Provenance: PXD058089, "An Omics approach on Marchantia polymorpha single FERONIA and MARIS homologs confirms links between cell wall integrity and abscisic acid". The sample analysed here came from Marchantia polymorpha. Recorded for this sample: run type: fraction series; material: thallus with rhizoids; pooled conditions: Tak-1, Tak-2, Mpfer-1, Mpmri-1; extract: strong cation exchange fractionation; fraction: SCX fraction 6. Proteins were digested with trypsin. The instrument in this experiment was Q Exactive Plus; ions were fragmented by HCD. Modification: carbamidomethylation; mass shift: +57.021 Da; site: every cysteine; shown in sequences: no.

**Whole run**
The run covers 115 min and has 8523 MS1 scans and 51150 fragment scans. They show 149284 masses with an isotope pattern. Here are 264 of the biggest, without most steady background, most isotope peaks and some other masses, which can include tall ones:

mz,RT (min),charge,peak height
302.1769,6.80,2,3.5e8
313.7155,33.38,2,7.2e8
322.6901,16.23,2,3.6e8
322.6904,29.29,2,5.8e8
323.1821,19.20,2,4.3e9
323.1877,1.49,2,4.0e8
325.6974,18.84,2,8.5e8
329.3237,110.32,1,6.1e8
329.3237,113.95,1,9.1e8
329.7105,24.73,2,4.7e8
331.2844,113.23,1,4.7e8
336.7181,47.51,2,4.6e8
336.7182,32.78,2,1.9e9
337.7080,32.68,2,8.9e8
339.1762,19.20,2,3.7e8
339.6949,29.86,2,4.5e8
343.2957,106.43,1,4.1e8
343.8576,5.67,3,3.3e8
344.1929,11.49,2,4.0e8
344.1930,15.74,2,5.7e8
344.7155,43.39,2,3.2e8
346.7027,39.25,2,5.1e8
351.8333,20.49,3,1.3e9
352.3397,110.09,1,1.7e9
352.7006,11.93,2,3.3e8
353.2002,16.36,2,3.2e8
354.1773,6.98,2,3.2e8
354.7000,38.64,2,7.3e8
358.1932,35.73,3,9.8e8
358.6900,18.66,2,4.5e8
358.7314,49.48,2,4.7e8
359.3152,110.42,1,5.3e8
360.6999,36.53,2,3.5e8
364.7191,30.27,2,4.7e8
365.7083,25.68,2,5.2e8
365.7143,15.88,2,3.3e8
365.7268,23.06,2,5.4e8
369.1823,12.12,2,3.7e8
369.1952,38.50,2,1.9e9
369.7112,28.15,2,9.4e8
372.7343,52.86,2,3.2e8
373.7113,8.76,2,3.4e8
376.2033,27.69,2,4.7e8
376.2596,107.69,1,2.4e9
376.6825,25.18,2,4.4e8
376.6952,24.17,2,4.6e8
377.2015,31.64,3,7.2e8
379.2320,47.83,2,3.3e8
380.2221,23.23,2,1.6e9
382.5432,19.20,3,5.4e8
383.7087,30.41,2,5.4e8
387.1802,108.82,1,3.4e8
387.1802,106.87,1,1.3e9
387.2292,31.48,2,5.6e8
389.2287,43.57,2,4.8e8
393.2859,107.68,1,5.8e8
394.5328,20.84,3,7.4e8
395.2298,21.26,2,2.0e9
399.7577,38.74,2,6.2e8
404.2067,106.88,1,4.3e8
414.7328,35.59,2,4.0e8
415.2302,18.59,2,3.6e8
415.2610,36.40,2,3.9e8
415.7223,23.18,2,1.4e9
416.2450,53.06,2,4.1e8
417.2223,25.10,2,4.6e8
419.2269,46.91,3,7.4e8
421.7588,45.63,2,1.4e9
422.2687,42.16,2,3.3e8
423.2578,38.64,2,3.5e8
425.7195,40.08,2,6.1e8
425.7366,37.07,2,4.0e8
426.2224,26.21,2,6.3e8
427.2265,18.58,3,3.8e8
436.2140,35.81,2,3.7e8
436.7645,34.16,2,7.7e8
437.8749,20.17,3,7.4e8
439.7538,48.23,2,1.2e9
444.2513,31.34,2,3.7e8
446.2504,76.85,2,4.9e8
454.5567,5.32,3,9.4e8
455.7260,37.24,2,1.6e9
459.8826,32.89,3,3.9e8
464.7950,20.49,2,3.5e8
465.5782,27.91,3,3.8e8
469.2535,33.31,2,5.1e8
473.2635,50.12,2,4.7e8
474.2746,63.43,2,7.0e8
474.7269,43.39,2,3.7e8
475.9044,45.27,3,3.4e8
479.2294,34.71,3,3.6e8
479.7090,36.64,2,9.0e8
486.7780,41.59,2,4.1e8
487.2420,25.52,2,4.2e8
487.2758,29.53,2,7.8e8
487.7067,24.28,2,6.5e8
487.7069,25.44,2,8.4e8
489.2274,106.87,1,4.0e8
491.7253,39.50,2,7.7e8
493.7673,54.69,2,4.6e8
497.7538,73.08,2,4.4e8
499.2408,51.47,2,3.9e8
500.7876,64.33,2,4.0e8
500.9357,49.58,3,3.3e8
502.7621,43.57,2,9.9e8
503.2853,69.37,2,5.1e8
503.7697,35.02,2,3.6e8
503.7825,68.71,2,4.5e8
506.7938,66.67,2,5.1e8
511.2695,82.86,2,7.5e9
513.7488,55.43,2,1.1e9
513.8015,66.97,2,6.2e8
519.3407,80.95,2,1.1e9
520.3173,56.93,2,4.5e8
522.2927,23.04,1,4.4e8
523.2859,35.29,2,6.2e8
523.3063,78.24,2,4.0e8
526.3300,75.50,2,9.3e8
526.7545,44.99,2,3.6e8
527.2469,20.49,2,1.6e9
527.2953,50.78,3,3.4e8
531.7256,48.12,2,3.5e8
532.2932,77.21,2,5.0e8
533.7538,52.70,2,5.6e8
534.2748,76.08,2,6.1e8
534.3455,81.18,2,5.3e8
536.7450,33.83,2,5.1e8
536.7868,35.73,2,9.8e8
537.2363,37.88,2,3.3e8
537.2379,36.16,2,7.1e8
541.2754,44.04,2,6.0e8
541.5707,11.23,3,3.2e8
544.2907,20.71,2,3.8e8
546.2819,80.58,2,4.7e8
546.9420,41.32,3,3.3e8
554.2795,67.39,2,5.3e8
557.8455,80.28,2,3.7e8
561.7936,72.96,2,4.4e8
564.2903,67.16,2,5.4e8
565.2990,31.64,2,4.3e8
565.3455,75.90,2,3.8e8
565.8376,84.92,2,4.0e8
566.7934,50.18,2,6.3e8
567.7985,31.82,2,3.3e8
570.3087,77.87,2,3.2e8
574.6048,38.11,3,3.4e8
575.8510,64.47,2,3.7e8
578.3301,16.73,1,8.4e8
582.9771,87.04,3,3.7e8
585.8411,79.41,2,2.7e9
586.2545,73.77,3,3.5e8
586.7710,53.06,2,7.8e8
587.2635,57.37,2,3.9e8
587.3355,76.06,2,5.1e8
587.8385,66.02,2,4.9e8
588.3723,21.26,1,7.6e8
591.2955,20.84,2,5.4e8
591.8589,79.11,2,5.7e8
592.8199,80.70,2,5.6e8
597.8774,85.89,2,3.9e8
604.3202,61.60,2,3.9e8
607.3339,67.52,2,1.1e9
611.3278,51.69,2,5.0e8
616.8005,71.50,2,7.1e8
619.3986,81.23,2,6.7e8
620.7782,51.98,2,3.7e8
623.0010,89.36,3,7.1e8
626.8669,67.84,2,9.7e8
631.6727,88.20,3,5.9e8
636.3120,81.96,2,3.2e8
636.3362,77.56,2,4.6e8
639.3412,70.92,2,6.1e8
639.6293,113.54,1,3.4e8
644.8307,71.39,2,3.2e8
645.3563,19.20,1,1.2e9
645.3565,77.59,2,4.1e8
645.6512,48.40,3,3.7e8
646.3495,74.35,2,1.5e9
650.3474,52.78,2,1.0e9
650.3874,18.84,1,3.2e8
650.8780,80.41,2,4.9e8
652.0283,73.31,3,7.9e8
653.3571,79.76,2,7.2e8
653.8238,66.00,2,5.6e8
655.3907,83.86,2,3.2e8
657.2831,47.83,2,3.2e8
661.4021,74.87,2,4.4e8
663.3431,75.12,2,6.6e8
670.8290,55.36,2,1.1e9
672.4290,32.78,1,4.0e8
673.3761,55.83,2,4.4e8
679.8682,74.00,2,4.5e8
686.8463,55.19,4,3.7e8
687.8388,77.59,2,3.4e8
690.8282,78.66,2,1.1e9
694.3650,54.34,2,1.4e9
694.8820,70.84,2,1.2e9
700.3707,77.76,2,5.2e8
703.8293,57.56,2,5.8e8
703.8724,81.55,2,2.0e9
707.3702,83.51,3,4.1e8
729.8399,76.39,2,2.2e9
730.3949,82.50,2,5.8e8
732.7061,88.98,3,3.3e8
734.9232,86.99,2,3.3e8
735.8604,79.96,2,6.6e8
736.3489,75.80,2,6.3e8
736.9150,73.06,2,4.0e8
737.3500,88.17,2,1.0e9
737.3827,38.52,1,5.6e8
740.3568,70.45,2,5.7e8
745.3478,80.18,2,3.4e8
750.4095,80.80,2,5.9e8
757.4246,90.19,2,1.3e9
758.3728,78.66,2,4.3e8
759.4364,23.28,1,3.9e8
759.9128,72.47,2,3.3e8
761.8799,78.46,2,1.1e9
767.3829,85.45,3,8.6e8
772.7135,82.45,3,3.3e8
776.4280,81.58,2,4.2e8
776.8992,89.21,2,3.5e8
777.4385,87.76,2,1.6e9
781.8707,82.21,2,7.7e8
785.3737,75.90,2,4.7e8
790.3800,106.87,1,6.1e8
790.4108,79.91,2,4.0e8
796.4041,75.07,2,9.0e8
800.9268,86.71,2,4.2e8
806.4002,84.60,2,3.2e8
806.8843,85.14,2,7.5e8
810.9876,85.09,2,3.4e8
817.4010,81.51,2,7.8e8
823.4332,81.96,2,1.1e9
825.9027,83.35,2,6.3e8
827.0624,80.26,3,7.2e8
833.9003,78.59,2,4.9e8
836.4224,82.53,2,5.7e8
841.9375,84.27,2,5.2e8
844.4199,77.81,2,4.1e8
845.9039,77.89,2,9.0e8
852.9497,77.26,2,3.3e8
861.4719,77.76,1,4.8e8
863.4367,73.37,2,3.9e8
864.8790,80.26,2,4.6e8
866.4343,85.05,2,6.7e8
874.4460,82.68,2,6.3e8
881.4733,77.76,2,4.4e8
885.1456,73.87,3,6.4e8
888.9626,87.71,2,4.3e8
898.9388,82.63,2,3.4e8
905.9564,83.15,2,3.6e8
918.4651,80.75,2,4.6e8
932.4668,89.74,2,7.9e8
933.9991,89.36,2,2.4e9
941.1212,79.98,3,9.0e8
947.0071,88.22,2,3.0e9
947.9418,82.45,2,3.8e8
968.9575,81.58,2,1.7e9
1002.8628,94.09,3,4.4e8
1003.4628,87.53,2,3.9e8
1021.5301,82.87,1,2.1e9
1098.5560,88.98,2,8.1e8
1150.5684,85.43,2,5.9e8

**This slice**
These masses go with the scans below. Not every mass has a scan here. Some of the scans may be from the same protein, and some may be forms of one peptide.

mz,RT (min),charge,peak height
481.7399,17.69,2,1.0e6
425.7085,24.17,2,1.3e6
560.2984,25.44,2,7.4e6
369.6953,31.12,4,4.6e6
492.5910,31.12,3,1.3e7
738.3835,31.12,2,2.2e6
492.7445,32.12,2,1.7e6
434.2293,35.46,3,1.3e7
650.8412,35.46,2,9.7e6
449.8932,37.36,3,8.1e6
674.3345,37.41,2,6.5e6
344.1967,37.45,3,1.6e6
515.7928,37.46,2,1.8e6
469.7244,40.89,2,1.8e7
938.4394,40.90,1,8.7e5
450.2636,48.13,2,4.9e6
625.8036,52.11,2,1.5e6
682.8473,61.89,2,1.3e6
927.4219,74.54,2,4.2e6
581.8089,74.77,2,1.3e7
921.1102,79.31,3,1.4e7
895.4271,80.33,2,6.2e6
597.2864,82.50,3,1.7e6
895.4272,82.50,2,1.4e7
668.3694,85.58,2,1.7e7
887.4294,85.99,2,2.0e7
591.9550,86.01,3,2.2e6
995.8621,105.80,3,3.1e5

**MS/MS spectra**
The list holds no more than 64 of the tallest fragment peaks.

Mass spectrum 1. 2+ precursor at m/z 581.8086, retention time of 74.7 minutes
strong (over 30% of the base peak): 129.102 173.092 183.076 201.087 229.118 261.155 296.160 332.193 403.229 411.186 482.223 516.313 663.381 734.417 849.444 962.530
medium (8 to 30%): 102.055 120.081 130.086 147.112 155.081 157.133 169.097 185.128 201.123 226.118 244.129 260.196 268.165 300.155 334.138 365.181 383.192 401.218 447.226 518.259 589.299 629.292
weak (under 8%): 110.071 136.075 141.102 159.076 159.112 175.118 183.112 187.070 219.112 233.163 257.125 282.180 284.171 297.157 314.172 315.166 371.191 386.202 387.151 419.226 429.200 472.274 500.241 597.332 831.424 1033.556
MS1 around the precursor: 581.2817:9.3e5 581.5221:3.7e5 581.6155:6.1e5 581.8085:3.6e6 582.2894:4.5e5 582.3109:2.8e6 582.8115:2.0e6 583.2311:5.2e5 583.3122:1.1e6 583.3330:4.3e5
Likeliest peptide: EALDAFIAANK
How sure: high
Source protein: Glutaredoxin domain-containing protein (AXG93_2269s1210, A0A176VIQ7)
Annotation: 403.23 y(4), 849.44 y(8), 201.09 b(2), 663.38 y(6), 173.09 a(2), 411.19 b(4)-H2O, 332.19 y(3), 734.42 y(7), 516.31 y(5), 261.16 y(2), 962.53 y(9), 183.08 b(2)-H2O, 229.12 internal-LD, 482.22 b(5)-H2O, 129.10 y(1)-H2O, 296.16 b(3)-H2O, 157.13 internal-AL-CO, 147.11 y(1), 300.16 internal-ALD, 102.06 a(1), 120.08 imm. F, 334.14 internal-DAF, 185.13 internal-AL, 201.12 internal-LD-CO, 244.13 y(2)-NH3, 447.23 internal-LDAF, 130.09 y(1)-NH3, 629.29 b(6)-H2O, 159.08 internal-DA-CO, 371.19 internal-ALDA, 219.11 internal-AF, 315.17 y(3)-NH3, 187.07 internal-DA, 386.20 y(4)-NH3, 831.42 b(8), 429.20 b(4), 257.13 internal-AAN, 314.17 b(3)

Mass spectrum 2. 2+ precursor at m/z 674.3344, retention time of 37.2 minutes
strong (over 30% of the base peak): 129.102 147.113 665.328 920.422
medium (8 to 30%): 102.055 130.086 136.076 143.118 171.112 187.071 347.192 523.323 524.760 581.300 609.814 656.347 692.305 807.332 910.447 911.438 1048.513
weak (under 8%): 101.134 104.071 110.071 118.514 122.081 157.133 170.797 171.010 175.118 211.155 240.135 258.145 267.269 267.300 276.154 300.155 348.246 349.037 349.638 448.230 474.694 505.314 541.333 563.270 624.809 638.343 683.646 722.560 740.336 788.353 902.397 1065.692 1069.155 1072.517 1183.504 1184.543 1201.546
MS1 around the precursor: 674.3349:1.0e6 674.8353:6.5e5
Likeliest peptide: EGLKLDESEAEK
How sure: high
Source protein: Histidine kinase/HSP90-like ATPase domain-containing protein (AXG93_523s1080, A0A176VW23)
Annotation: 665.33 prec-H2O^2, 129.10 y(1)-H2O, 920.42 y(8), 147.11 y(1), 524.76 y(9)^2, 807.33 y(7), 143.12 internal-GL-CO, 130.09 y(1)-NH3, 187.07 b(2), 609.81 y(11)^2, 692.31 y(6), 1048.51 y(9), 102.06 a(1), 347.19 y(3), 523.32 b(5)-H2O, 171.11 internal-GL, 581.30 y(10)^2, 258.15 y(2)-H2O, 902.40 y(8)-H2O, 1201.55 b(11), 276.15 y(2), 1072.52 b(10), 1184.54 b(11)-NH3, 541.33 b(5), 563.27 y(5), 300.16 b(3), 638.34 b(6)-H2O

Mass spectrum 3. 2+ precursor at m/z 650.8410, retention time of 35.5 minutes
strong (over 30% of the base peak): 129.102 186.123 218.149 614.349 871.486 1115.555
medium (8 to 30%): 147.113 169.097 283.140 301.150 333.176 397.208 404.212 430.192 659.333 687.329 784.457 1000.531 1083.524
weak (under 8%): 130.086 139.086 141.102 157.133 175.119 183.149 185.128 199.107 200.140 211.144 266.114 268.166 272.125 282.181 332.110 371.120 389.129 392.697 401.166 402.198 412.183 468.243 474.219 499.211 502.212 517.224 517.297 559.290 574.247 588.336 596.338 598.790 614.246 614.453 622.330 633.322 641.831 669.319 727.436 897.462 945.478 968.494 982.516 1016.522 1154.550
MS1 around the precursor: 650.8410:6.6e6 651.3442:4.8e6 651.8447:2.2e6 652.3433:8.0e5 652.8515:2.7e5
Likeliest peptide: GKDESGIPIADAK
How sure: high
Source protein: Cytochrome P450 CYP97C (CYP97C, A0A0E4B3I0)
Annotation: 614.35 y(6), 129.10 y(1)-H2O, 186.12 b(2), 1115.56 y(11), 218.15 y(2), 871.49 y(9), 687.33 b(7), 397.21 internal-PIAD, 784.46 y(8), 301.15 b(3), 404.21 y(4), 147.11 y(1), 1000.53 y(10), 333.18 y(3), 430.19 b(4), 659.33 a(7), 1083.52 b(11), 283.14 b(3)-H2O, 169.10 b(2)-NH3, 669.32 b(7)-H2O, 130.09 y(1)-NH3, 157.13 internal-IA-CO, 622.33 y(12)^2, 727.44 y(7), 641.83 prec-H2O^2, 517.22 b(5), 185.13 internal-IA, 468.24 internal-PIADA, 982.52 y(10)-H2O, 412.18 b(4)-H2O, 596.34 y(6)-H2O, 897.46 b(9), 389.13 internal-DESG, 183.15 internal-IP-CO, 200.14 y(2)-H2O, 282.18 internal-PIA, 574.25 b(6), 392.70 b(8)^2, 268.17 internal-GIP, 517.30 y(5), 499.21 b(5)-H2O, 332.11 internal-DES, 968.49 b(10), 402.20 a(4), 211.14 internal-IP

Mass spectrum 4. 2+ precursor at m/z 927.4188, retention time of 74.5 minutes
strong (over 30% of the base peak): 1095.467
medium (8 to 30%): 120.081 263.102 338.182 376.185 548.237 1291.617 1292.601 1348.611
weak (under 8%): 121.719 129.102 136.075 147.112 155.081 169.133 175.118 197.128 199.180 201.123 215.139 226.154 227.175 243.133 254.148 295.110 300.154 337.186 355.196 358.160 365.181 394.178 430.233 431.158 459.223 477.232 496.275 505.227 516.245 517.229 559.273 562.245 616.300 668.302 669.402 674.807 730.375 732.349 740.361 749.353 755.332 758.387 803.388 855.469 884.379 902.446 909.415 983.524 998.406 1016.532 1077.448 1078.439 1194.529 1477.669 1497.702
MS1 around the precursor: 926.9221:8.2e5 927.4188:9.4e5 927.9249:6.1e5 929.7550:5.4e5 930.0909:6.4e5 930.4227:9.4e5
Likeliest peptide: FDLEGPVPNESNTDYR isolated at M+1
How sure: high
Source protein: Cytochrome P450 CYP97C (CYP97C, A0A0E4B3I0)
Annotation: 1095.47 y(9), 338.18 y(2), 1348.61 y(12), 548.24 y(9)^2, 263.10 b(2), 376.19 b(3), 120.08 imm. F, 755.33 y(6), 169.13 internal-PV-CO, 505.23 b(4), 155.08 internal-GP, 300.15 internal-LEG, 243.13 internal-LE, 175.12 y(1), 1477.67 y(13), 136.08 imm. Y, 674.81 y(12)^2, 884.38 y(7), 254.15 internal-GPV, 1078.44 y(9)-NH3, 562.25 b(5), 197.13 internal-PV, 668.30 y(5), 477.23 a(4), 358.16 internal-DLE, 1077.45 y(9)-H2O, 1194.53 y(10), 215.14 internal-LE-CO, 998.41 y(8), 740.36 b(7)-H2O

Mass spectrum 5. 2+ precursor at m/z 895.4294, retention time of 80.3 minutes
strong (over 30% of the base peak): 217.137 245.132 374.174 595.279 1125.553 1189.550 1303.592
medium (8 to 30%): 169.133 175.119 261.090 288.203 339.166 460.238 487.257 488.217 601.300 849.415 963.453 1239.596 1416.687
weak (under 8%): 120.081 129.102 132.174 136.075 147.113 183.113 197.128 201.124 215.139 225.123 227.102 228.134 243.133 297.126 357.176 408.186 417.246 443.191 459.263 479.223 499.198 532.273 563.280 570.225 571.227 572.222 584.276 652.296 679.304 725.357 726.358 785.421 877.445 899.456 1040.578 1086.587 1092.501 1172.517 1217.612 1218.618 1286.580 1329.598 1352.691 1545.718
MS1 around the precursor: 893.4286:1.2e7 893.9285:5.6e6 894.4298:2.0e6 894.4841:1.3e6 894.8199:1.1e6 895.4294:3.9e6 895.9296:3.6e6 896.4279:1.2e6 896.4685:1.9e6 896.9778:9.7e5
Likeliest peptide: IMEINPENGIM(+15.99)DELR
How sure: high
Source protein: Histidine kinase/HSP90-like ATPase domain-containing protein (AXG93_523s1080, A0A176VW23)
Annotation: 1189.55 y(10), 374.17 b(3), 1125.55 y(10)-CH4SO, 245.13 b(2), 1303.59 y(11), 595.28 y(10)^2, 217.14 a(2), 1239.60 y(11)-CH4SO, 339.17 internal-EIN-H2O, 261.09 internal-ME, 849.42 y(7), 963.45 y(8), 488.22 internal-MEIN, 288.20 y(2), 175.12 y(1), 1416.69 y(12), 487.26 b(4), 601.30 b(5), 679.30 y(5), 228.13 internal-IN, 459.26 a(4), 357.18 internal-EIN, 215.14 internal-EI-CO, 417.25 y(3), 1092.50 y(9), 1545.72 y(13), 243.13 internal-EI, 652.30 y(11)^2, 1172.52 y(10)-NH3, 225.12 internal-EI-H2O, 532.27 y(4), 899.46 y(8)-CH4SO, 227.10 internal-PE, 584.28 b(5)-NH3, 563.28 y(10)-CH4SO^2

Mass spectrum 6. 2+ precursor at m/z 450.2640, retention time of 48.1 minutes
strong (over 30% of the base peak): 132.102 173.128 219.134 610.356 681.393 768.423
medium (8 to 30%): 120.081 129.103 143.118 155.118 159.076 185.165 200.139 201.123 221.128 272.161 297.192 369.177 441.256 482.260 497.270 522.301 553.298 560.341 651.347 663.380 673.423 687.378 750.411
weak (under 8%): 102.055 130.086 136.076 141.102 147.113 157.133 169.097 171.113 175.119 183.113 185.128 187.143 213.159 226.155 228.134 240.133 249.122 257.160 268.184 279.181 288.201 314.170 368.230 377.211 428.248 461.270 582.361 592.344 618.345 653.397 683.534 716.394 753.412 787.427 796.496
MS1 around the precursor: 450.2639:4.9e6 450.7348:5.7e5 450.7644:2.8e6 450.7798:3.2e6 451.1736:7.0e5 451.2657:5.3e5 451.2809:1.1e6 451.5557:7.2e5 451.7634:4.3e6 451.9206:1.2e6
Likeliest peptide: KPAAELASI
How sure: high
Source protein: Cytochrome P450 CYP97C (CYP97C, A0A0E4B3I0)
Annotation: 219.13 y(2), 132.10 y(1), 681.39 b(7), 610.36 b(6), 768.42 b(8), 750.41 b(8)-H2O, 497.27 b(5), 369.18 internal-PAAE, 201.12 y(2)-H2O, 553.30 internal-PAAELA, 159.08 internal-AS, 482.26 internal-PAAEL, 272.16 y(3)-H2O, 441.26 prec-H2O^2, 297.19 b(3), 663.38 b(7)-H2O, 240.13 b(5)-H2O^2, 226.16 b(2), 169.10 internal-PA, 653.40 a(7), 279.18 b(3)-H2O, 368.23 b(4), 582.36 a(6), 592.34 b(6)-H2O, 753.41 y(8)-H2O, 314.17 internal-AEL, 102.06 imm. E, 185.13 internal-LA, 157.13 internal-LA-CO, 141.10 internal-PA-CO

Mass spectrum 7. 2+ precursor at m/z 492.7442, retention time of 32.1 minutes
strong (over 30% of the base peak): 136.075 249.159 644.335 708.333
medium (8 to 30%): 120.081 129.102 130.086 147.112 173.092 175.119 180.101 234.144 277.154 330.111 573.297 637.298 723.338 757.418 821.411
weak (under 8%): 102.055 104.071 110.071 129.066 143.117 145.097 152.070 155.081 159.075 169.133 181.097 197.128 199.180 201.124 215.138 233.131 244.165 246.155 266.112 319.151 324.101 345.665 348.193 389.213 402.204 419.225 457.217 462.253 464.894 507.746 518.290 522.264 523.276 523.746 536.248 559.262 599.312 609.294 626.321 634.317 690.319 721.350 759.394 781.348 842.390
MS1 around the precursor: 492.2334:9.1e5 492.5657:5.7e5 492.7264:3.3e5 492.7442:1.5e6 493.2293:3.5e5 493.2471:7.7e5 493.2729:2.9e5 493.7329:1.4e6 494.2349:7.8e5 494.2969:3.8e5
Likeliest peptide: YLATM(+15.99)VDR
How sure: high
Source protein: Cytochrome P450 CYP97C (CYP97C, A0A0E4B3I0)
Annotation: 136.08 imm. Y, 249.16 a(2), 708.33 y(6), 644.34 y(6)-CH4SO, 175.12 y(1), 277.15 b(2), 637.30 y(5), 573.30 y(5)-CH4SO, 173.09 internal-AT, 821.41 y(7), 757.42 y(7)-CH4SO, 536.25 y(4), 345.67 y(6)-H2O^2, 155.08 internal-AT-H2O, 690.32 y(6)-H2O, 145.10 internal-AT-CO, 402.20 y(7)-H2O^2, 389.21 y(3), 348.19 b(3), 319.15 y(5)^2

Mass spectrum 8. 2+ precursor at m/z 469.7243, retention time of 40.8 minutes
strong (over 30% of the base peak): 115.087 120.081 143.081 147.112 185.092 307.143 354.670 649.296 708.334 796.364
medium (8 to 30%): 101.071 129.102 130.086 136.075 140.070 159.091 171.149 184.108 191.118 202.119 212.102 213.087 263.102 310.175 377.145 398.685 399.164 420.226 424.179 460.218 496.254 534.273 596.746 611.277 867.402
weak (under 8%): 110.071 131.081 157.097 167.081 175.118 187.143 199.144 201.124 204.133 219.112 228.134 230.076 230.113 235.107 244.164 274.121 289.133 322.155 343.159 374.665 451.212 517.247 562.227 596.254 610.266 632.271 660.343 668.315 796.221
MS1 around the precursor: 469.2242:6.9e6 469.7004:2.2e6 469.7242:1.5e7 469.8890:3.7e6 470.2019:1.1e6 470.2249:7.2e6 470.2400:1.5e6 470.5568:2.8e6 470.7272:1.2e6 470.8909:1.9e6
Likeliest peptide: AAFDNLCK
How sure: high
Source protein: Histidine kinase/HSP90-like ATPase domain-containing protein (AXG93_523s1080, A0A176VW23)
Annotation: 120.08 imm. F, 115.09 a(2), 796.36 y(6), 649.30 y(5), 143.08 b(2), 307.14 y(2), 147.11 y(1), 129.10 y(1)-H2O, 534.27 y(4), 130.09 y(1)-NH3, 191.12 internal-AF-CO, 867.40 y(7), 263.10 internal-FD, 377.15 internal-FDN, 398.69 y(6)^2, 420.23 y(3), 235.11 internal-FD-CO, 343.16 internal-DNL, 219.11 internal-AF, 230.08 internal-DN, 289.13 y(2)-H2O, 228.13 internal-NL, 517.25 y(4)-NH3, 274.12 internal-LC, 632.27 y(5)-NH3

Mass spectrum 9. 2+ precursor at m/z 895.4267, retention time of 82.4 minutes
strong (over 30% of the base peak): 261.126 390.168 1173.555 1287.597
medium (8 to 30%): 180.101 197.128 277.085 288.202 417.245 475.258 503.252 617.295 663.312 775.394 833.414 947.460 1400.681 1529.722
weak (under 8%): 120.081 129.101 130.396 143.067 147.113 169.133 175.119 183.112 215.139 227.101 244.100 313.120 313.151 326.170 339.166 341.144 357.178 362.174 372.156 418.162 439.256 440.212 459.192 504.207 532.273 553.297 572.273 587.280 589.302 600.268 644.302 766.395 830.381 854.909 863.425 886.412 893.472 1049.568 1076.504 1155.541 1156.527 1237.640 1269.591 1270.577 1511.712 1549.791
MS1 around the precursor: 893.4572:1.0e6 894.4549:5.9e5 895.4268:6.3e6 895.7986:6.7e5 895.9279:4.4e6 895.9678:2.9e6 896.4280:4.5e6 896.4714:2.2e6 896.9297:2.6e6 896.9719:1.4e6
Same precursor as scan 5, but 2 min later. A modification may sit on another residue here, which would move the fragments between the two sites. The peaks in common include scan 5's y(1), y(2), y(3) and y(4).
Likeliest peptide: IM(+15.99)EINPENGIMDELR
How sure: high
Source protein: Histidine kinase/HSP90-like ATPase domain-containing protein (AXG93_523s1080, A0A176VW23)
Annotation: 1173.56 y(10), 390.17 b(3), 1287.60 y(11), 261.13 b(2), 503.25 b(4), 1529.72 y(13), 475.26 a(4), 617.30 b(5), 1400.68 y(12), 833.41 y(7), 277.09 internal-M(+15.99)E, 947.46 y(8), 663.31 y(5), 197.13 b(2)-CH4SO, 417.25 y(3), 288.20 y(2), 175.12 y(1), 326.17 b(3)-CH4SO, 1076.50 y(9), 587.28 y(10)^2, 1270.58 y(11)-NH3, 532.27 y(4), 863.43 prec-CH4SO^2, 1156.53 y(10)-NH3, 553.30 b(5)-CH4SO, 362.17 a(3), 372.16 b(3)-H2O, 339.17 internal-EIN-H2O, 357.18 internal-EIN, 600.27 b(5)-NH3, 644.30 y(11)^2, 1269.59 y(11)-H2O, 439.26 b(4)-CH4SO, 589.30 a(5), 886.41 prec-H2O^2, 341.14 internal-NPE, 1511.71 y(13)-H2O, 1155.54 y(10)-H2O, 227.10 internal-PE

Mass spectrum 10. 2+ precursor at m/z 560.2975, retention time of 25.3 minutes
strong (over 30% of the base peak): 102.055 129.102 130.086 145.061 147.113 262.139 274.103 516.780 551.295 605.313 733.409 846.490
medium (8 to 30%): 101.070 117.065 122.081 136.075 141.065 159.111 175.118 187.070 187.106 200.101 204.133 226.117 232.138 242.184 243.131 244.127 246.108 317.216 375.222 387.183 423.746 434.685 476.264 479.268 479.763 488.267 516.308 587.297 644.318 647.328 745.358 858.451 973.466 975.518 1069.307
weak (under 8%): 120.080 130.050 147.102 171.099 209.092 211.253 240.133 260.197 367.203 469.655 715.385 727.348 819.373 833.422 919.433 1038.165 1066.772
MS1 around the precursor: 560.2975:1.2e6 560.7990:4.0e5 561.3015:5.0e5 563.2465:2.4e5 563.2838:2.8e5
Likeliest peptide: SGELKETLDK
How sure: high
Source protein: Glutaredoxin domain-containing protein (AXG93_2269s1210, A0A176VIQ7)
Annotation: 129.10 y(1)-H2O, 274.10 b(3), 147.11 y(1), 733.41 y(6), 262.14 y(2), 846.49 y(7), 516.78 y(9)^2, 130.09 y(1)-NH3, 605.31 y(5), 145.06 b(2), 551.30 prec-H2O^2, 102.06 imm. E, 479.27 y(8)-H2O^2, 973.47 b(9), 423.75 y(7)^2, 244.13 y(2)-H2O, 476.26 y(4), 587.30 y(5)-H2O, 387.18 b(4), 745.36 b(7), 644.32 b(6), 117.07 a(2), 858.45 b(8), 243.13 internal-EL, 187.07 internal-GE, 488.27 y(8)^2, 375.22 y(3), 242.18 internal-LK, 246.11 a(3), 479.76 y(8)-NH3^2, 975.52 y(8), 715.39 y(6)-H2O, 727.35 b(7)-H2O, 367.20 y(6)^2

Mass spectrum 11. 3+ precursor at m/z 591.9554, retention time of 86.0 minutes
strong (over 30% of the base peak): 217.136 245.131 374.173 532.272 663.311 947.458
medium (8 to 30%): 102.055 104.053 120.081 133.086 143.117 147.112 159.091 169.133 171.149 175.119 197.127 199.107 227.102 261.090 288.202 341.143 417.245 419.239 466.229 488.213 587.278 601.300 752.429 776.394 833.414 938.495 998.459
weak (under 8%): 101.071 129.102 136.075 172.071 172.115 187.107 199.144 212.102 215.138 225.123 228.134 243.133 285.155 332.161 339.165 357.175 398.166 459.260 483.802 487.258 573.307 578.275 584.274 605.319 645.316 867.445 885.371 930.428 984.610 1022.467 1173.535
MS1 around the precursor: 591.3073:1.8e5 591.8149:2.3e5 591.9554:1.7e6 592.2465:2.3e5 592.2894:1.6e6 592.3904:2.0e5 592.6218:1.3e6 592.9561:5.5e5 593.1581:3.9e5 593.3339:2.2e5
Relative to scan 9, the neutral mass is about 15.99 Da lighter. The peaks in common include scan 9's y(1), y(2), y(3), y(4), y(5), y(7), y(8) and y(10)^2. Moved by the same mass: scan 9's b(2) to 245.13, b(3) to 374.17, b(4) to 487.26, b(5) to 601.30.
Likeliest peptide: IMEINPENGIMDELR
How sure: high
Source protein: Histidine kinase/HSP90-like ATPase domain-containing protein (AXG93_523s1080, A0A176VW23)
Annotation: 663.31 y(5), 217.14 a(2), 947.46 y(8), 532.27 y(4), 245.13 b(2), 374.17 b(3), 104.05 imm. M, 288.20 y(2), 833.41 y(7), 417.25 y(3), 175.12 y(1), 601.30 b(5), 227.10 internal-PE, 102.06 imm. E, 199.11 internal-PE-CO, 488.21 internal-MEIN, 341.14 internal-NPE, 261.09 internal-ME, 776.39 y(6), 998.46 b(9), 587.28 y(10)^2, 215.14 internal-EI-CO, 487.26 b(4), 930.43 y(8)-NH3, 339.17 internal-EIN-H2O, 459.26 a(4), 228.13 internal-IN, 578.28 y(10)-H2O^2, 584.27 b(5)-NH3, 172.07 internal-NG, 398.17 internal-PENG, 332.16 y(5)^2, 357.18 internal-EIN, 285.16 internal-NGI, 243.13 internal-EI, 225.12 internal-EI-H2O, 212.10 internal-NP, 573.31 a(5)

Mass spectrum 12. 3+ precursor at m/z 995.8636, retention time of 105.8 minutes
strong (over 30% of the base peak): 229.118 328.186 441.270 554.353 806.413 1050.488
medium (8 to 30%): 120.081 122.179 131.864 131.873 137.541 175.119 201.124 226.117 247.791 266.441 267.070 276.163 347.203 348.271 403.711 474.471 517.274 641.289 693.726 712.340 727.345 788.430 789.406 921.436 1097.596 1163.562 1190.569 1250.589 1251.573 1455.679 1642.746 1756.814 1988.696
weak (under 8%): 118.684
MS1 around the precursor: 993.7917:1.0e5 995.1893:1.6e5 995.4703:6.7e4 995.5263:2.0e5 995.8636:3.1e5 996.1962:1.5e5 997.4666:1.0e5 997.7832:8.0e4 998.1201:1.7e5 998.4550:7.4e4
Likeliest peptide: DLVLLLFETALITSGFSLEDPNTFATR isolated at M+2
How sure: high
Source protein: Histidine kinase/HSP90-like ATPase domain-containing protein (AXG93_523s1080, A0A176VW23)
Annotation: 806.41 y(7), 328.19 b(3), 1050.49 y(9), 554.35 b(5), 229.12 b(2), 441.27 b(4), 120.08 imm. F, 921.44 y(8), 201.12 a(2), 347.20 y(3), 1642.75 y(15), 1163.56 y(10), 1250.59 y(11), 175.12 y(1), 276.16 y(2), 403.71 y(7)^2

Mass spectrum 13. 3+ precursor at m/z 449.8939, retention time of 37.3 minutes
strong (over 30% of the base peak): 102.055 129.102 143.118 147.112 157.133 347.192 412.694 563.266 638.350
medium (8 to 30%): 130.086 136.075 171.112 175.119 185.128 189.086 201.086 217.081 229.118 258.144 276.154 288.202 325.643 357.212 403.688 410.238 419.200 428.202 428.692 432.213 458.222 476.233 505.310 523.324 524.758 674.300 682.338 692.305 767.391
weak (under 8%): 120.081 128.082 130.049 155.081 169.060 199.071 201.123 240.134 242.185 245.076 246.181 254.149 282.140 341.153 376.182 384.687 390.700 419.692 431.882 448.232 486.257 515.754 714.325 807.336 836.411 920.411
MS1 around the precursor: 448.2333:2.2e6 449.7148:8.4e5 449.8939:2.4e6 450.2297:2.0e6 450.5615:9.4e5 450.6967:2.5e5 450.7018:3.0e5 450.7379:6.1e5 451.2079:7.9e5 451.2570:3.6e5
The same neutral mass as scan 2, in a different charge state and at about the same time. The peaks in common include that scan's y(1), y(2), y(3), y(5), y(6), y(7), y(8) and y(9)^2.
Likeliest peptide: EGLKLDESEAEK
How sure: high
Source protein: Histidine kinase/HSP90-like ATPase domain-containing protein (AXG93_523s1080, A0A176VW23)
Annotation: 129.10 y(1)-H2O, 102.06 a(1), 143.12 internal-GL-CO, 147.11 y(1), 347.19 y(3), 638.35 b(6)-H2O, 563.27 y(5), 476.23 y(4), 130.09 y(1)-NH3, 523.32 b(5)-H2O, 458.22 y(4)-H2O, 258.14 y(2)-H2O, 217.08 internal-ES, 171.11 internal-GL, 276.15 y(2), 674.30 y(6)-H2O, 410.24 b(4)-H2O, 229.12 internal-LD, 767.39 b(7)-H2O, 201.09 internal-EA, 428.20 b(8)-NH3^2, 189.09 internal-ES-CO, 357.21 internal-KLD, 692.31 y(6), 524.76 y(9)^2, 384.69 b(7)-NH3^2, 199.07 internal-ES-H2O, 242.19 internal-LK, 807.34 y(7), 515.75 y(9)-H2O^2, 920.41 y(8), 486.26 internal-KLDE, 201.12 internal-LD-CO, 169.06 b(2)-H2O, 245.08 internal-DE, 282.14 y(5)^2

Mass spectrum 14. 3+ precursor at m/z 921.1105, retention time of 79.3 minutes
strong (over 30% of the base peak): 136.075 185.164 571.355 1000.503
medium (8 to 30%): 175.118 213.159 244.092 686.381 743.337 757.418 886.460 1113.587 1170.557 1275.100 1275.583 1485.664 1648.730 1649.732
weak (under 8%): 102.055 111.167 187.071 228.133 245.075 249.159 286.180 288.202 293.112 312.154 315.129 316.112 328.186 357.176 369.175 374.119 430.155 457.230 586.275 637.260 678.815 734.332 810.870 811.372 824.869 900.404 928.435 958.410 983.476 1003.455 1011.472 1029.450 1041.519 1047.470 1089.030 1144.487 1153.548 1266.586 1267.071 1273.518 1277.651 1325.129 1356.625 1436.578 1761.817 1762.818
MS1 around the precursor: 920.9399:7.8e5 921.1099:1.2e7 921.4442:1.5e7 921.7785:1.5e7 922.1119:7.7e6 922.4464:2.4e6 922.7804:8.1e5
Likeliest peptide: IVDEEGERLEGEEYINEADPSVLR
How sure: high
Source protein: Cytochrome P450 CYP97C (CYP97C, A0A0E4B3I0)
Annotation: 571.36 y(5), 1000.50 y(9), 185.16 a(2), 136.08 imm. Y, 757.42 y(7), 213.16 b(2), 1485.66 b(13), 886.46 y(8), 686.38 y(6), 743.34 b(13)^2, 1113.59 y(10), 1649.73 b(14)+i, 1170.56 b(10), 1648.73 b(14), 244.09 internal-NE, 175.12 y(1), 328.19 b(3), 316.11 internal-EEG, 1356.63 b(12), 678.82 b(12)^2, 187.07 internal-EG, 288.20 y(2), 983.48 y(9)-NH3, 1041.52 b(9), 1762.82 b(15)+i, 824.87 b(14)^2, 928.44 b(8), 228.13 internal-IN, 102.06 imm. E, 586.28 b(5), 245.08 internal-DE, 1761.82 b(15), 430.16 internal-NEAD, 374.12 internal-DEE, 293.11 internal-EY, 286.18 y(5)^2, 734.33 b(13)-H2O^2, 457.23 b(4), 357.18 internal-INE, 315.13 internal-NEA

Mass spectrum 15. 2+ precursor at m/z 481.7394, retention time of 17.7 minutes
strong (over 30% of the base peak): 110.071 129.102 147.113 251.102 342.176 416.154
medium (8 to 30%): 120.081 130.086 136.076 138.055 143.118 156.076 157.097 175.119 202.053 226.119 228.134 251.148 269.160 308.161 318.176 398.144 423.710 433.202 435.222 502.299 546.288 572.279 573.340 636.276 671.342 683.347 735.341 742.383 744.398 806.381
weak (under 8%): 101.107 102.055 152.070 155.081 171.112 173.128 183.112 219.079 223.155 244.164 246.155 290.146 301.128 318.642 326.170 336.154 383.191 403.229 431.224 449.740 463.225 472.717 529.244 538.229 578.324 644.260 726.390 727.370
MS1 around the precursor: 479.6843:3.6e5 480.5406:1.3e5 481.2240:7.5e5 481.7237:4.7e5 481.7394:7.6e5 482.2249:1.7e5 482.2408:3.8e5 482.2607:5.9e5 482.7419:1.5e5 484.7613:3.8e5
Likeliest peptide: GVAVNM(+15.99)EAR
How sure: high
Source protein: Cytochrome P450 CYP97C (CYP97C, A0A0E4B3I0)
Annotation: 129.10 a(2), 636.28 y(5), 157.10 b(2), 175.12 y(1), 228.13 b(3), 806.38 y(7), 572.28 y(5)-CH4SO, 742.38 y(7)-CH4SO, 735.34 y(6), 671.34 y(6)-CH4SO, 449.74 prec-CH4SO^2, 246.16 y(2), 102.06 imm. E, 318.64 y(5)^2
Looks chimeric with: DYHIDGNK [z=2] - 147.11 y(1), 318.18 y(3), 416.15 b(3), 433.20 y(4), 546.29 y(5), 683.35 y(6)

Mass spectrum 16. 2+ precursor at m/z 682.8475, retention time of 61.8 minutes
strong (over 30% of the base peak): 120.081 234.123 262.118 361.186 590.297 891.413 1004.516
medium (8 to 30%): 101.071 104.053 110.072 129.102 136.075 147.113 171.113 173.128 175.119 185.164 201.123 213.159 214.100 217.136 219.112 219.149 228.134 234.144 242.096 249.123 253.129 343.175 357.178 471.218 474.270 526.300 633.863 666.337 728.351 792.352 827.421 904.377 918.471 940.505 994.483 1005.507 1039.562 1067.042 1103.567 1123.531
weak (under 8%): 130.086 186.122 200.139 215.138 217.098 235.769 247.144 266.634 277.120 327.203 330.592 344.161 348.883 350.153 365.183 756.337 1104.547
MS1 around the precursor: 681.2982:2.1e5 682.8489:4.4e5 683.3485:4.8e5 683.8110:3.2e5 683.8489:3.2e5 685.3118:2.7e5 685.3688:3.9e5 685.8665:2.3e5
Likeliest peptide: NFVIVSDPQM(+15.99)AK
How sure: high
Source protein: Cytochrome P450 CYP97C (CYP97C, A0A0E4B3I0)
Annotation: 361.19 b(3), 262.12 b(2), 234.12 a(2), 590.30 y(5), 120.08 imm. F, 891.41 y(8), 1004.52 y(9), 526.30 y(5)-CH4SO, 940.51 y(9)-CH4SO, 792.35 y(7), 474.27 b(4), 129.10 y(1)-H2O, 201.12 y(2)-NH3, 728.35 y(7)-CH4SO, 1103.57 y(10), 213.16 internal-VI, 147.11 y(1), 185.16 internal-VI-CO, 101.07 imm. Q, 104.05 imm. M, 219.15 internal-FV-CO, 343.18 b(3)-H2O, 827.42 y(8)-CH4SO, 344.16 b(3)-NH3, 365.18 y(3), 200.14 y(2)-H2O, 247.14 internal-FV, 130.09 y(1)-NH3

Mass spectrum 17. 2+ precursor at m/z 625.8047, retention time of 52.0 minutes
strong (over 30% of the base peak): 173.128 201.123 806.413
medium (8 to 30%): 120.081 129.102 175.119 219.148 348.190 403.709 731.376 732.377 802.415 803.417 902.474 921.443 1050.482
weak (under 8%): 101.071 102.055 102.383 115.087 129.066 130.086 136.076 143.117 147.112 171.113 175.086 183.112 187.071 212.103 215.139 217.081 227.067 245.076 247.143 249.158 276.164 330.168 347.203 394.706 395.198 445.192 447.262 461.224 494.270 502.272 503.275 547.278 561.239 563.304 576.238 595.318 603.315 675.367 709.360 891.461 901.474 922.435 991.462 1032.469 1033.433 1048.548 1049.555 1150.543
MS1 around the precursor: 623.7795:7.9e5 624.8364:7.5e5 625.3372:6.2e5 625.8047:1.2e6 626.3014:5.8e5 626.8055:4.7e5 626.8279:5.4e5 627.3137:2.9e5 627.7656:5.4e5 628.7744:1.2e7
Likeliest peptide: SLEDPNTFATR
How sure: high
Source protein: Histidine kinase/HSP90-like ATPase domain-containing protein (AXG93_523s1080, A0A176VW23)
Annotation: 173.13 a(2), 806.41 y(7), 201.12 b(2), 1050.48 y(9), 921.44 y(8), 120.08 imm. F, 403.71 y(7)^2, 175.12 y(1), 347.20 y(3), 595.32 y(5), 102.06 imm. E, 183.11 b(2)-H2O, 330.17 b(3), 395.20 y(7)-NH3^2, 709.36 y(6), 445.19 b(4), 212.10 internal-PN, 494.27 y(4), 227.07 internal-ED-H2O, 1032.47 y(9)-H2O, 245.08 internal-ED, 394.71 y(7)-H2O^2, 217.08 internal-ED-CO, 461.22 y(8)^2, 276.16 y(2)

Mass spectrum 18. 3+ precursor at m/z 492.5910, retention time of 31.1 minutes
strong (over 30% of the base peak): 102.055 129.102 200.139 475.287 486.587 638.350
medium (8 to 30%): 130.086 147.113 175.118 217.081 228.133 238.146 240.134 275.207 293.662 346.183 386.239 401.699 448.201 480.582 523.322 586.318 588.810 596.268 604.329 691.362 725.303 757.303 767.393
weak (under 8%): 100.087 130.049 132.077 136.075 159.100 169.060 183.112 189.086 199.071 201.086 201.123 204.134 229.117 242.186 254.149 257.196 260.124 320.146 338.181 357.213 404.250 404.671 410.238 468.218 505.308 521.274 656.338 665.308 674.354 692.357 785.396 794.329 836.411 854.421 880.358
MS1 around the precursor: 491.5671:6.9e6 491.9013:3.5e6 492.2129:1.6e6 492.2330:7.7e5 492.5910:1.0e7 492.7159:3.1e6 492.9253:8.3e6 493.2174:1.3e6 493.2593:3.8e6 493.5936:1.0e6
Relative to scan 13, the neutral mass is about 128.09 Da heavier. The peaks in common include that scan's y(1). Shifted by that mass, divided by the ion's charge: scan 13's y(2) to 404.25 (y(3) here), y(3) to 475.29 (y(4) here), y(4) to 604.33 (y(5) here), y(5) to 691.36 (y(6) here), y(5)^2 to 346.18 (y(6)^2 here).
Likeliest peptide: EGLKLDESEAEKK
How sure: high
Source protein: Histidine kinase/HSP90-like ATPase domain-containing protein (AXG93_523s1080, A0A176VW23)
Annotation: 129.10 y(1)-H2O, 102.06 a(1), 486.59 prec-H2O^3, 475.29 y(4), 638.35 b(6)-H2O, 275.21 y(2), 604.33 y(5), 147.11 y(1), 691.36 y(6), 767.39 b(7)-H2O, 346.18 y(6)^2, 293.66 y(5)-H2O^2, 523.32 b(5)-H2O, 401.70 y(7)-H2O^2, 130.09 y(1)-NH3, 238.15 y(4)^2, 586.32 y(5)-H2O, 217.08 internal-ES, 588.81 y(10)^2, 386.24 y(3)-H2O, 404.25 y(3), 854.42 b(8)-H2O, 410.24 b(4)-H2O, 229.12 internal-LD, 242.19 internal-LK, 189.09 internal-ES-CO, 199.07 internal-ES-H2O, 201.09 internal-EA, 201.12 internal-LD-CO, 357.21 internal-KLD, 257.20 y(2)-H2O, 468.22 y(8)^2, 169.06 b(2)-H2O, 785.40 b(7)

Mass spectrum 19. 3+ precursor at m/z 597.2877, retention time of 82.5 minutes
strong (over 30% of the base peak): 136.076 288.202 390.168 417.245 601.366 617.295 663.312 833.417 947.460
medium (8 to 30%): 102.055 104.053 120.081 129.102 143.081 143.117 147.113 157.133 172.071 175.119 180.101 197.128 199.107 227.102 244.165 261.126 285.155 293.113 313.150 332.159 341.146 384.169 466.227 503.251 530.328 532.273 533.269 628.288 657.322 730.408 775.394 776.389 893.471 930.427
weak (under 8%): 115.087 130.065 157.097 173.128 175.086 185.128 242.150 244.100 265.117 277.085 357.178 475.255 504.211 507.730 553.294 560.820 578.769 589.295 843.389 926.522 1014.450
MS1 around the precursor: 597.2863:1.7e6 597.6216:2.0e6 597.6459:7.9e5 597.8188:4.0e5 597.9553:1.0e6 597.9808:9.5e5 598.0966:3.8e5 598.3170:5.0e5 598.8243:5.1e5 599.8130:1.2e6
The same neutral mass as scan 9, at another charge and at about the same time. Shared peaks include that scan's b(5), y(1), y(2), y(3), y(4), y(5), y(7) and y(8).
Likeliest peptide: IM(+15.99)EINPENGIMDELR
How sure: high
Source protein: Histidine kinase/HSP90-like ATPase domain-containing protein (AXG93_523s1080, A0A176VW23)
Annotation: 663.31 y(5), 617.30 b(5), 947.46 y(8), 288.20 y(2), 417.25 y(3), 833.42 y(7), 390.17 b(3), 532.27 y(4), 175.12 y(1), 261.13 b(2), 503.25 b(4), 227.10 internal-PE, 197.13 b(2)-CH4SO, 199.11 internal-PE-CO, 102.06 imm. E, 930.43 y(8)-NH3, 341.15 internal-NPE, 776.39 y(6), 172.07 internal-NG, 104.05 imm. M, 285.16 internal-NGI, 332.16 y(5)^2, 843.39 b(7), 277.09 internal-M(+15.99)E, 1014.45 b(9), 553.29 b(5)-CH4SO, 475.26 a(4), 504.21 internal-M(+15.99)EIN, 357.18 internal-EIN, 578.77 y(10)-NH3^2
Looks chimeric with: AAVPSGASTGVYEALELR [z=3] - 143.08 b(2), 242.15 b(3), 530.33 y(4), 601.37 y(5), 730.41 y(6), 893.47 y(7)

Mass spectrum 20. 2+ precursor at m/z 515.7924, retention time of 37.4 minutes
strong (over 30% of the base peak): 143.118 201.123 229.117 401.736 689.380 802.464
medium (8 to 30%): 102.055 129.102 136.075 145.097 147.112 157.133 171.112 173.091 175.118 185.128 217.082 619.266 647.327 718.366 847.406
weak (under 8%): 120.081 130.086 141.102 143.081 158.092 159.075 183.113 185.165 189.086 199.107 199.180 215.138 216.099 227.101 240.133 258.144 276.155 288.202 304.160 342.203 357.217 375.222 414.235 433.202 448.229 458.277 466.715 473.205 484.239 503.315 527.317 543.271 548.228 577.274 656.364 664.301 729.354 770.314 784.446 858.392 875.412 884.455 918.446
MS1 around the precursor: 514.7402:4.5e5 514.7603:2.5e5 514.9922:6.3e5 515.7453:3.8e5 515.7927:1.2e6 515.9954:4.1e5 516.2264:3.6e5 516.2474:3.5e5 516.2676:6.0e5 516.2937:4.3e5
Likeliest peptide: DILGEKVEK
How sure: high
Source protein: Histidine kinase/HSP90-like ATPase domain-containing protein (AXG93_523s1080, A0A176VW23)
Annotation: 201.12 a(2), 802.46 y(7), 689.38 y(6), 229.12 b(2), 401.74 y(7)^2, 143.12 internal-LG-CO, 129.10 y(1)-H2O, 147.11 y(1), 171.11 internal-LG, 102.06 imm. E, 130.09 y(1)-NH3, 656.36 b(6), 258.14 y(2)-H2O, 414.24 internal-GEKV, 458.28 y(8)^2, 503.32 y(4), 276.16 y(2), 375.22 y(3), 784.45 y(7)-H2O, 342.20 b(3)
Looks chimeric with: LAEAGMNVAR [z=2] - 175.12 y(1), 185.13 b(2), 647.33 y(6), 718.37 y(7), 847.41 y(8), 918.45 y(9)

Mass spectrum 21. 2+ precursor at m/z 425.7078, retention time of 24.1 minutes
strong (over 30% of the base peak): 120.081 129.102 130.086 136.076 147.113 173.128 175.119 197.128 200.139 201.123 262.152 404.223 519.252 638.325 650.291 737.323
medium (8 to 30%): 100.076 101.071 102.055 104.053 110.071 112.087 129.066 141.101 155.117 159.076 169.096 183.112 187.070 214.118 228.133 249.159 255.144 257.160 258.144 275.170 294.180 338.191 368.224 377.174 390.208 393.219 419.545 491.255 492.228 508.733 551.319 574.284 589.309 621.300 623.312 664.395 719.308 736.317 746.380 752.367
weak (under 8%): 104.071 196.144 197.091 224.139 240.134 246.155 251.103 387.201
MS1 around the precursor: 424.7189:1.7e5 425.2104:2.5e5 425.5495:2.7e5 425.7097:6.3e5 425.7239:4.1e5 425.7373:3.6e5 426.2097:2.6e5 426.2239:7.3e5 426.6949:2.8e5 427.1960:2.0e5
Likeliest peptide: ISMDGTAR
How sure: high
Source protein: Uncharacterized protein (AXG93_1406s1290, A0A176W0E4)
Annotation: 737.32 y(7), 650.29 y(6), 404.22 y(4), 175.12 y(1), 173.13 a(2), 201.12 b(2), 519.25 y(5), 104.05 imm. M, 183.11 b(2)-H2O, 112.09 imm. R-NH3, 719.31 y(7)-H2O, 387.20 y(4)-NH3, 246.16 y(2)

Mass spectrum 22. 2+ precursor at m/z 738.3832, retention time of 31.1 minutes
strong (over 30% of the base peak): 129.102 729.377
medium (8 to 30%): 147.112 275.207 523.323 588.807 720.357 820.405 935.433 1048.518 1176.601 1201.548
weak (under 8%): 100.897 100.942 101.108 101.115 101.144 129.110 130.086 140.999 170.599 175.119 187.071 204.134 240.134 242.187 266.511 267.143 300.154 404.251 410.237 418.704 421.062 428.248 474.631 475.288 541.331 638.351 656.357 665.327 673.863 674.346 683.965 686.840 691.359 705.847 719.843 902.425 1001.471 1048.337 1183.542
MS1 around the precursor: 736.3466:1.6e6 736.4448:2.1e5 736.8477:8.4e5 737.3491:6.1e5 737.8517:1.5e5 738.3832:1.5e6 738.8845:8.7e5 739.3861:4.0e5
The same neutral mass as scan 18, in a different charge state and at about the same time. Shared peaks include that scan's y(1), y(2), y(3), y(4), y(6) and y(10)^2.
Likeliest peptide: EGLKLDESEAEKK
How sure: high
Source protein: Histidine kinase/HSP90-like ATPase domain-containing protein (AXG93_523s1080, A0A176VW23)
Annotation: 729.38 prec-H2O^2, 129.10 y(1)-H2O, 1048.52 y(9), 935.43 y(8), 275.21 y(2), 588.81 y(10)^2, 147.11 y(1), 1201.55 b(11), 1176.60 y(10), 523.32 b(5)-H2O, 820.41 y(7), 691.36 y(6), 674.35 y(6)-NH3, 541.33 b(5), 187.07 b(2), 130.09 y(1)-NH3, 475.29 y(4), 673.86 y(12)^2, 656.36 b(6), 1183.54 b(11)-H2O, 242.19 internal-LK, 428.25 b(4), 1001.47 b(9), 638.35 b(6)-H2O, 665.33 b(12)^2, 404.25 y(3), 300.15 b(3), 101.11 imm. K, 410.24 b(4)-H2O

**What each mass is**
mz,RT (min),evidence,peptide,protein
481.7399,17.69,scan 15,GVAVNM(+15.99)EAR,CYP97C
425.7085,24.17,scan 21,ISMDGTAR,Uncharacterized protein (A0A176W0E4)
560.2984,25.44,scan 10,SGELKETLDK,Glutaredoxin domain-containing protein (A0A176VIQ7)
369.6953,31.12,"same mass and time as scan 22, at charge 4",EGLKLDESEAEKK,Histidine kinase/HSP90-like ATPase domain-containing protein (A0A176VW23)
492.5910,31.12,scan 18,EGLKLDESEAEKK,Histidine kinase/HSP90-like ATPase domain-containing protein (A0A176VW23)
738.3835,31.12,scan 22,EGLKLDESEAEKK,Histidine kinase/HSP90-like ATPase domain-containing protein (A0A176VW23)
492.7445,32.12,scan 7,YLATM(+15.99)VDR,CYP97C
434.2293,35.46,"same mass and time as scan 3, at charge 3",GKDESGIPIADAK,CYP97C
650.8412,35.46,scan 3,GKDESGIPIADAK,CYP97C
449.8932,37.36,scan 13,EGLKLDESEAEK,Histidine kinase/HSP90-like ATPase domain-containing protein (A0A176VW23)
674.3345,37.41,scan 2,EGLKLDESEAEK,Histidine kinase/HSP90-like ATPase domain-containing protein (A0A176VW23)
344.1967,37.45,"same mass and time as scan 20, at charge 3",DILGEKVEK,Histidine kinase/HSP90-like ATPase domain-containing protein (A0A176VW23)
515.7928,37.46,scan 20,DILGEKVEK,Histidine kinase/HSP90-like ATPase domain-containing protein (A0A176VW23)
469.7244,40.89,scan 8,AAFDNLCK,Histidine kinase/HSP90-like ATPase domain-containing protein (A0A176VW23)
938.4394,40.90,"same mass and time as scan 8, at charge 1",AAFDNLCK,Histidine kinase/HSP90-like ATPase domain-containing protein (A0A176VW23)
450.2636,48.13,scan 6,KPAAELASI,CYP97C
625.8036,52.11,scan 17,SLEDPNTFATR,Histidine kinase/HSP90-like ATPase domain-containing protein (A0A176VW23)
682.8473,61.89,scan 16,NFVIVSDPQM(+15.99)AK,CYP97C
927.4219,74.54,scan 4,FDLEGPVPNESNTDYR isolated at M+1,CYP97C
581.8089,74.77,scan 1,EALDAFIAANK,Glutaredoxin domain-containing protein (A0A176VIQ7)
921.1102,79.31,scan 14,IVDEEGERLEGEEYINEADPSVLR,CYP97C
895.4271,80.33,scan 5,IMEINPENGIM(+15.99)DELR,Histidine kinase/HSP90-like ATPase domain-containing protein (A0A176VW23)
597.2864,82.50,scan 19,IM(+15.99)EINPENGIMDELR,Histidine kinase/HSP90-like ATPase domain-containing protein (A0A176VW23)
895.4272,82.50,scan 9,IM(+15.99)EINPENGIMDELR,Histidine kinase/HSP90-like ATPase domain-containing protein (A0A176VW23)
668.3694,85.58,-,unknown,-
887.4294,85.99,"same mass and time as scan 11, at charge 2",IMEINPENGIMDELR,Histidine kinase/HSP90-like ATPase domain-containing protein (A0A176VW23)
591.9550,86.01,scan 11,IMEINPENGIMDELR,Histidine kinase/HSP90-like ATPase domain-containing protein (A0A176VW23)
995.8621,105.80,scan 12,DLVLLLFETALITSGFSLEDPNTFATR isolated at M+2,Histidine kinase/HSP90-like ATPase domain-containing protein (A0A176VW23)

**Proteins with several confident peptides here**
- Scans 1 and 10: 2 peptides of Glutaredoxin domain-containing protein (AXG93_2269s1210, A0A176VIQ7). These scans cover residues 95-105 and 182-191 of its 195 residues.
- Scans 2, 5, 8, 9, 11, 12, 13, 17, 18, 19, 20 and 22: 7 peptides of Histidine kinase/HSP90-like ATPase domain-containing protein (AXG93_523s1080, A0A176VW23). These scans cover residues 644-656, 663-670, 674-682, 730-744 and 758-784 of its 825 residues.
- Scans 3, 4, 6, 7, 14, 15 and 16: 7 peptides of Cytochrome P450 CYP97C (CYP97C, A0A0E4B3I0). These scans cover residues 114-126, 161-172, 222-229, 249-257, 342-365, 503-518 and 584-592 of its 592 residues.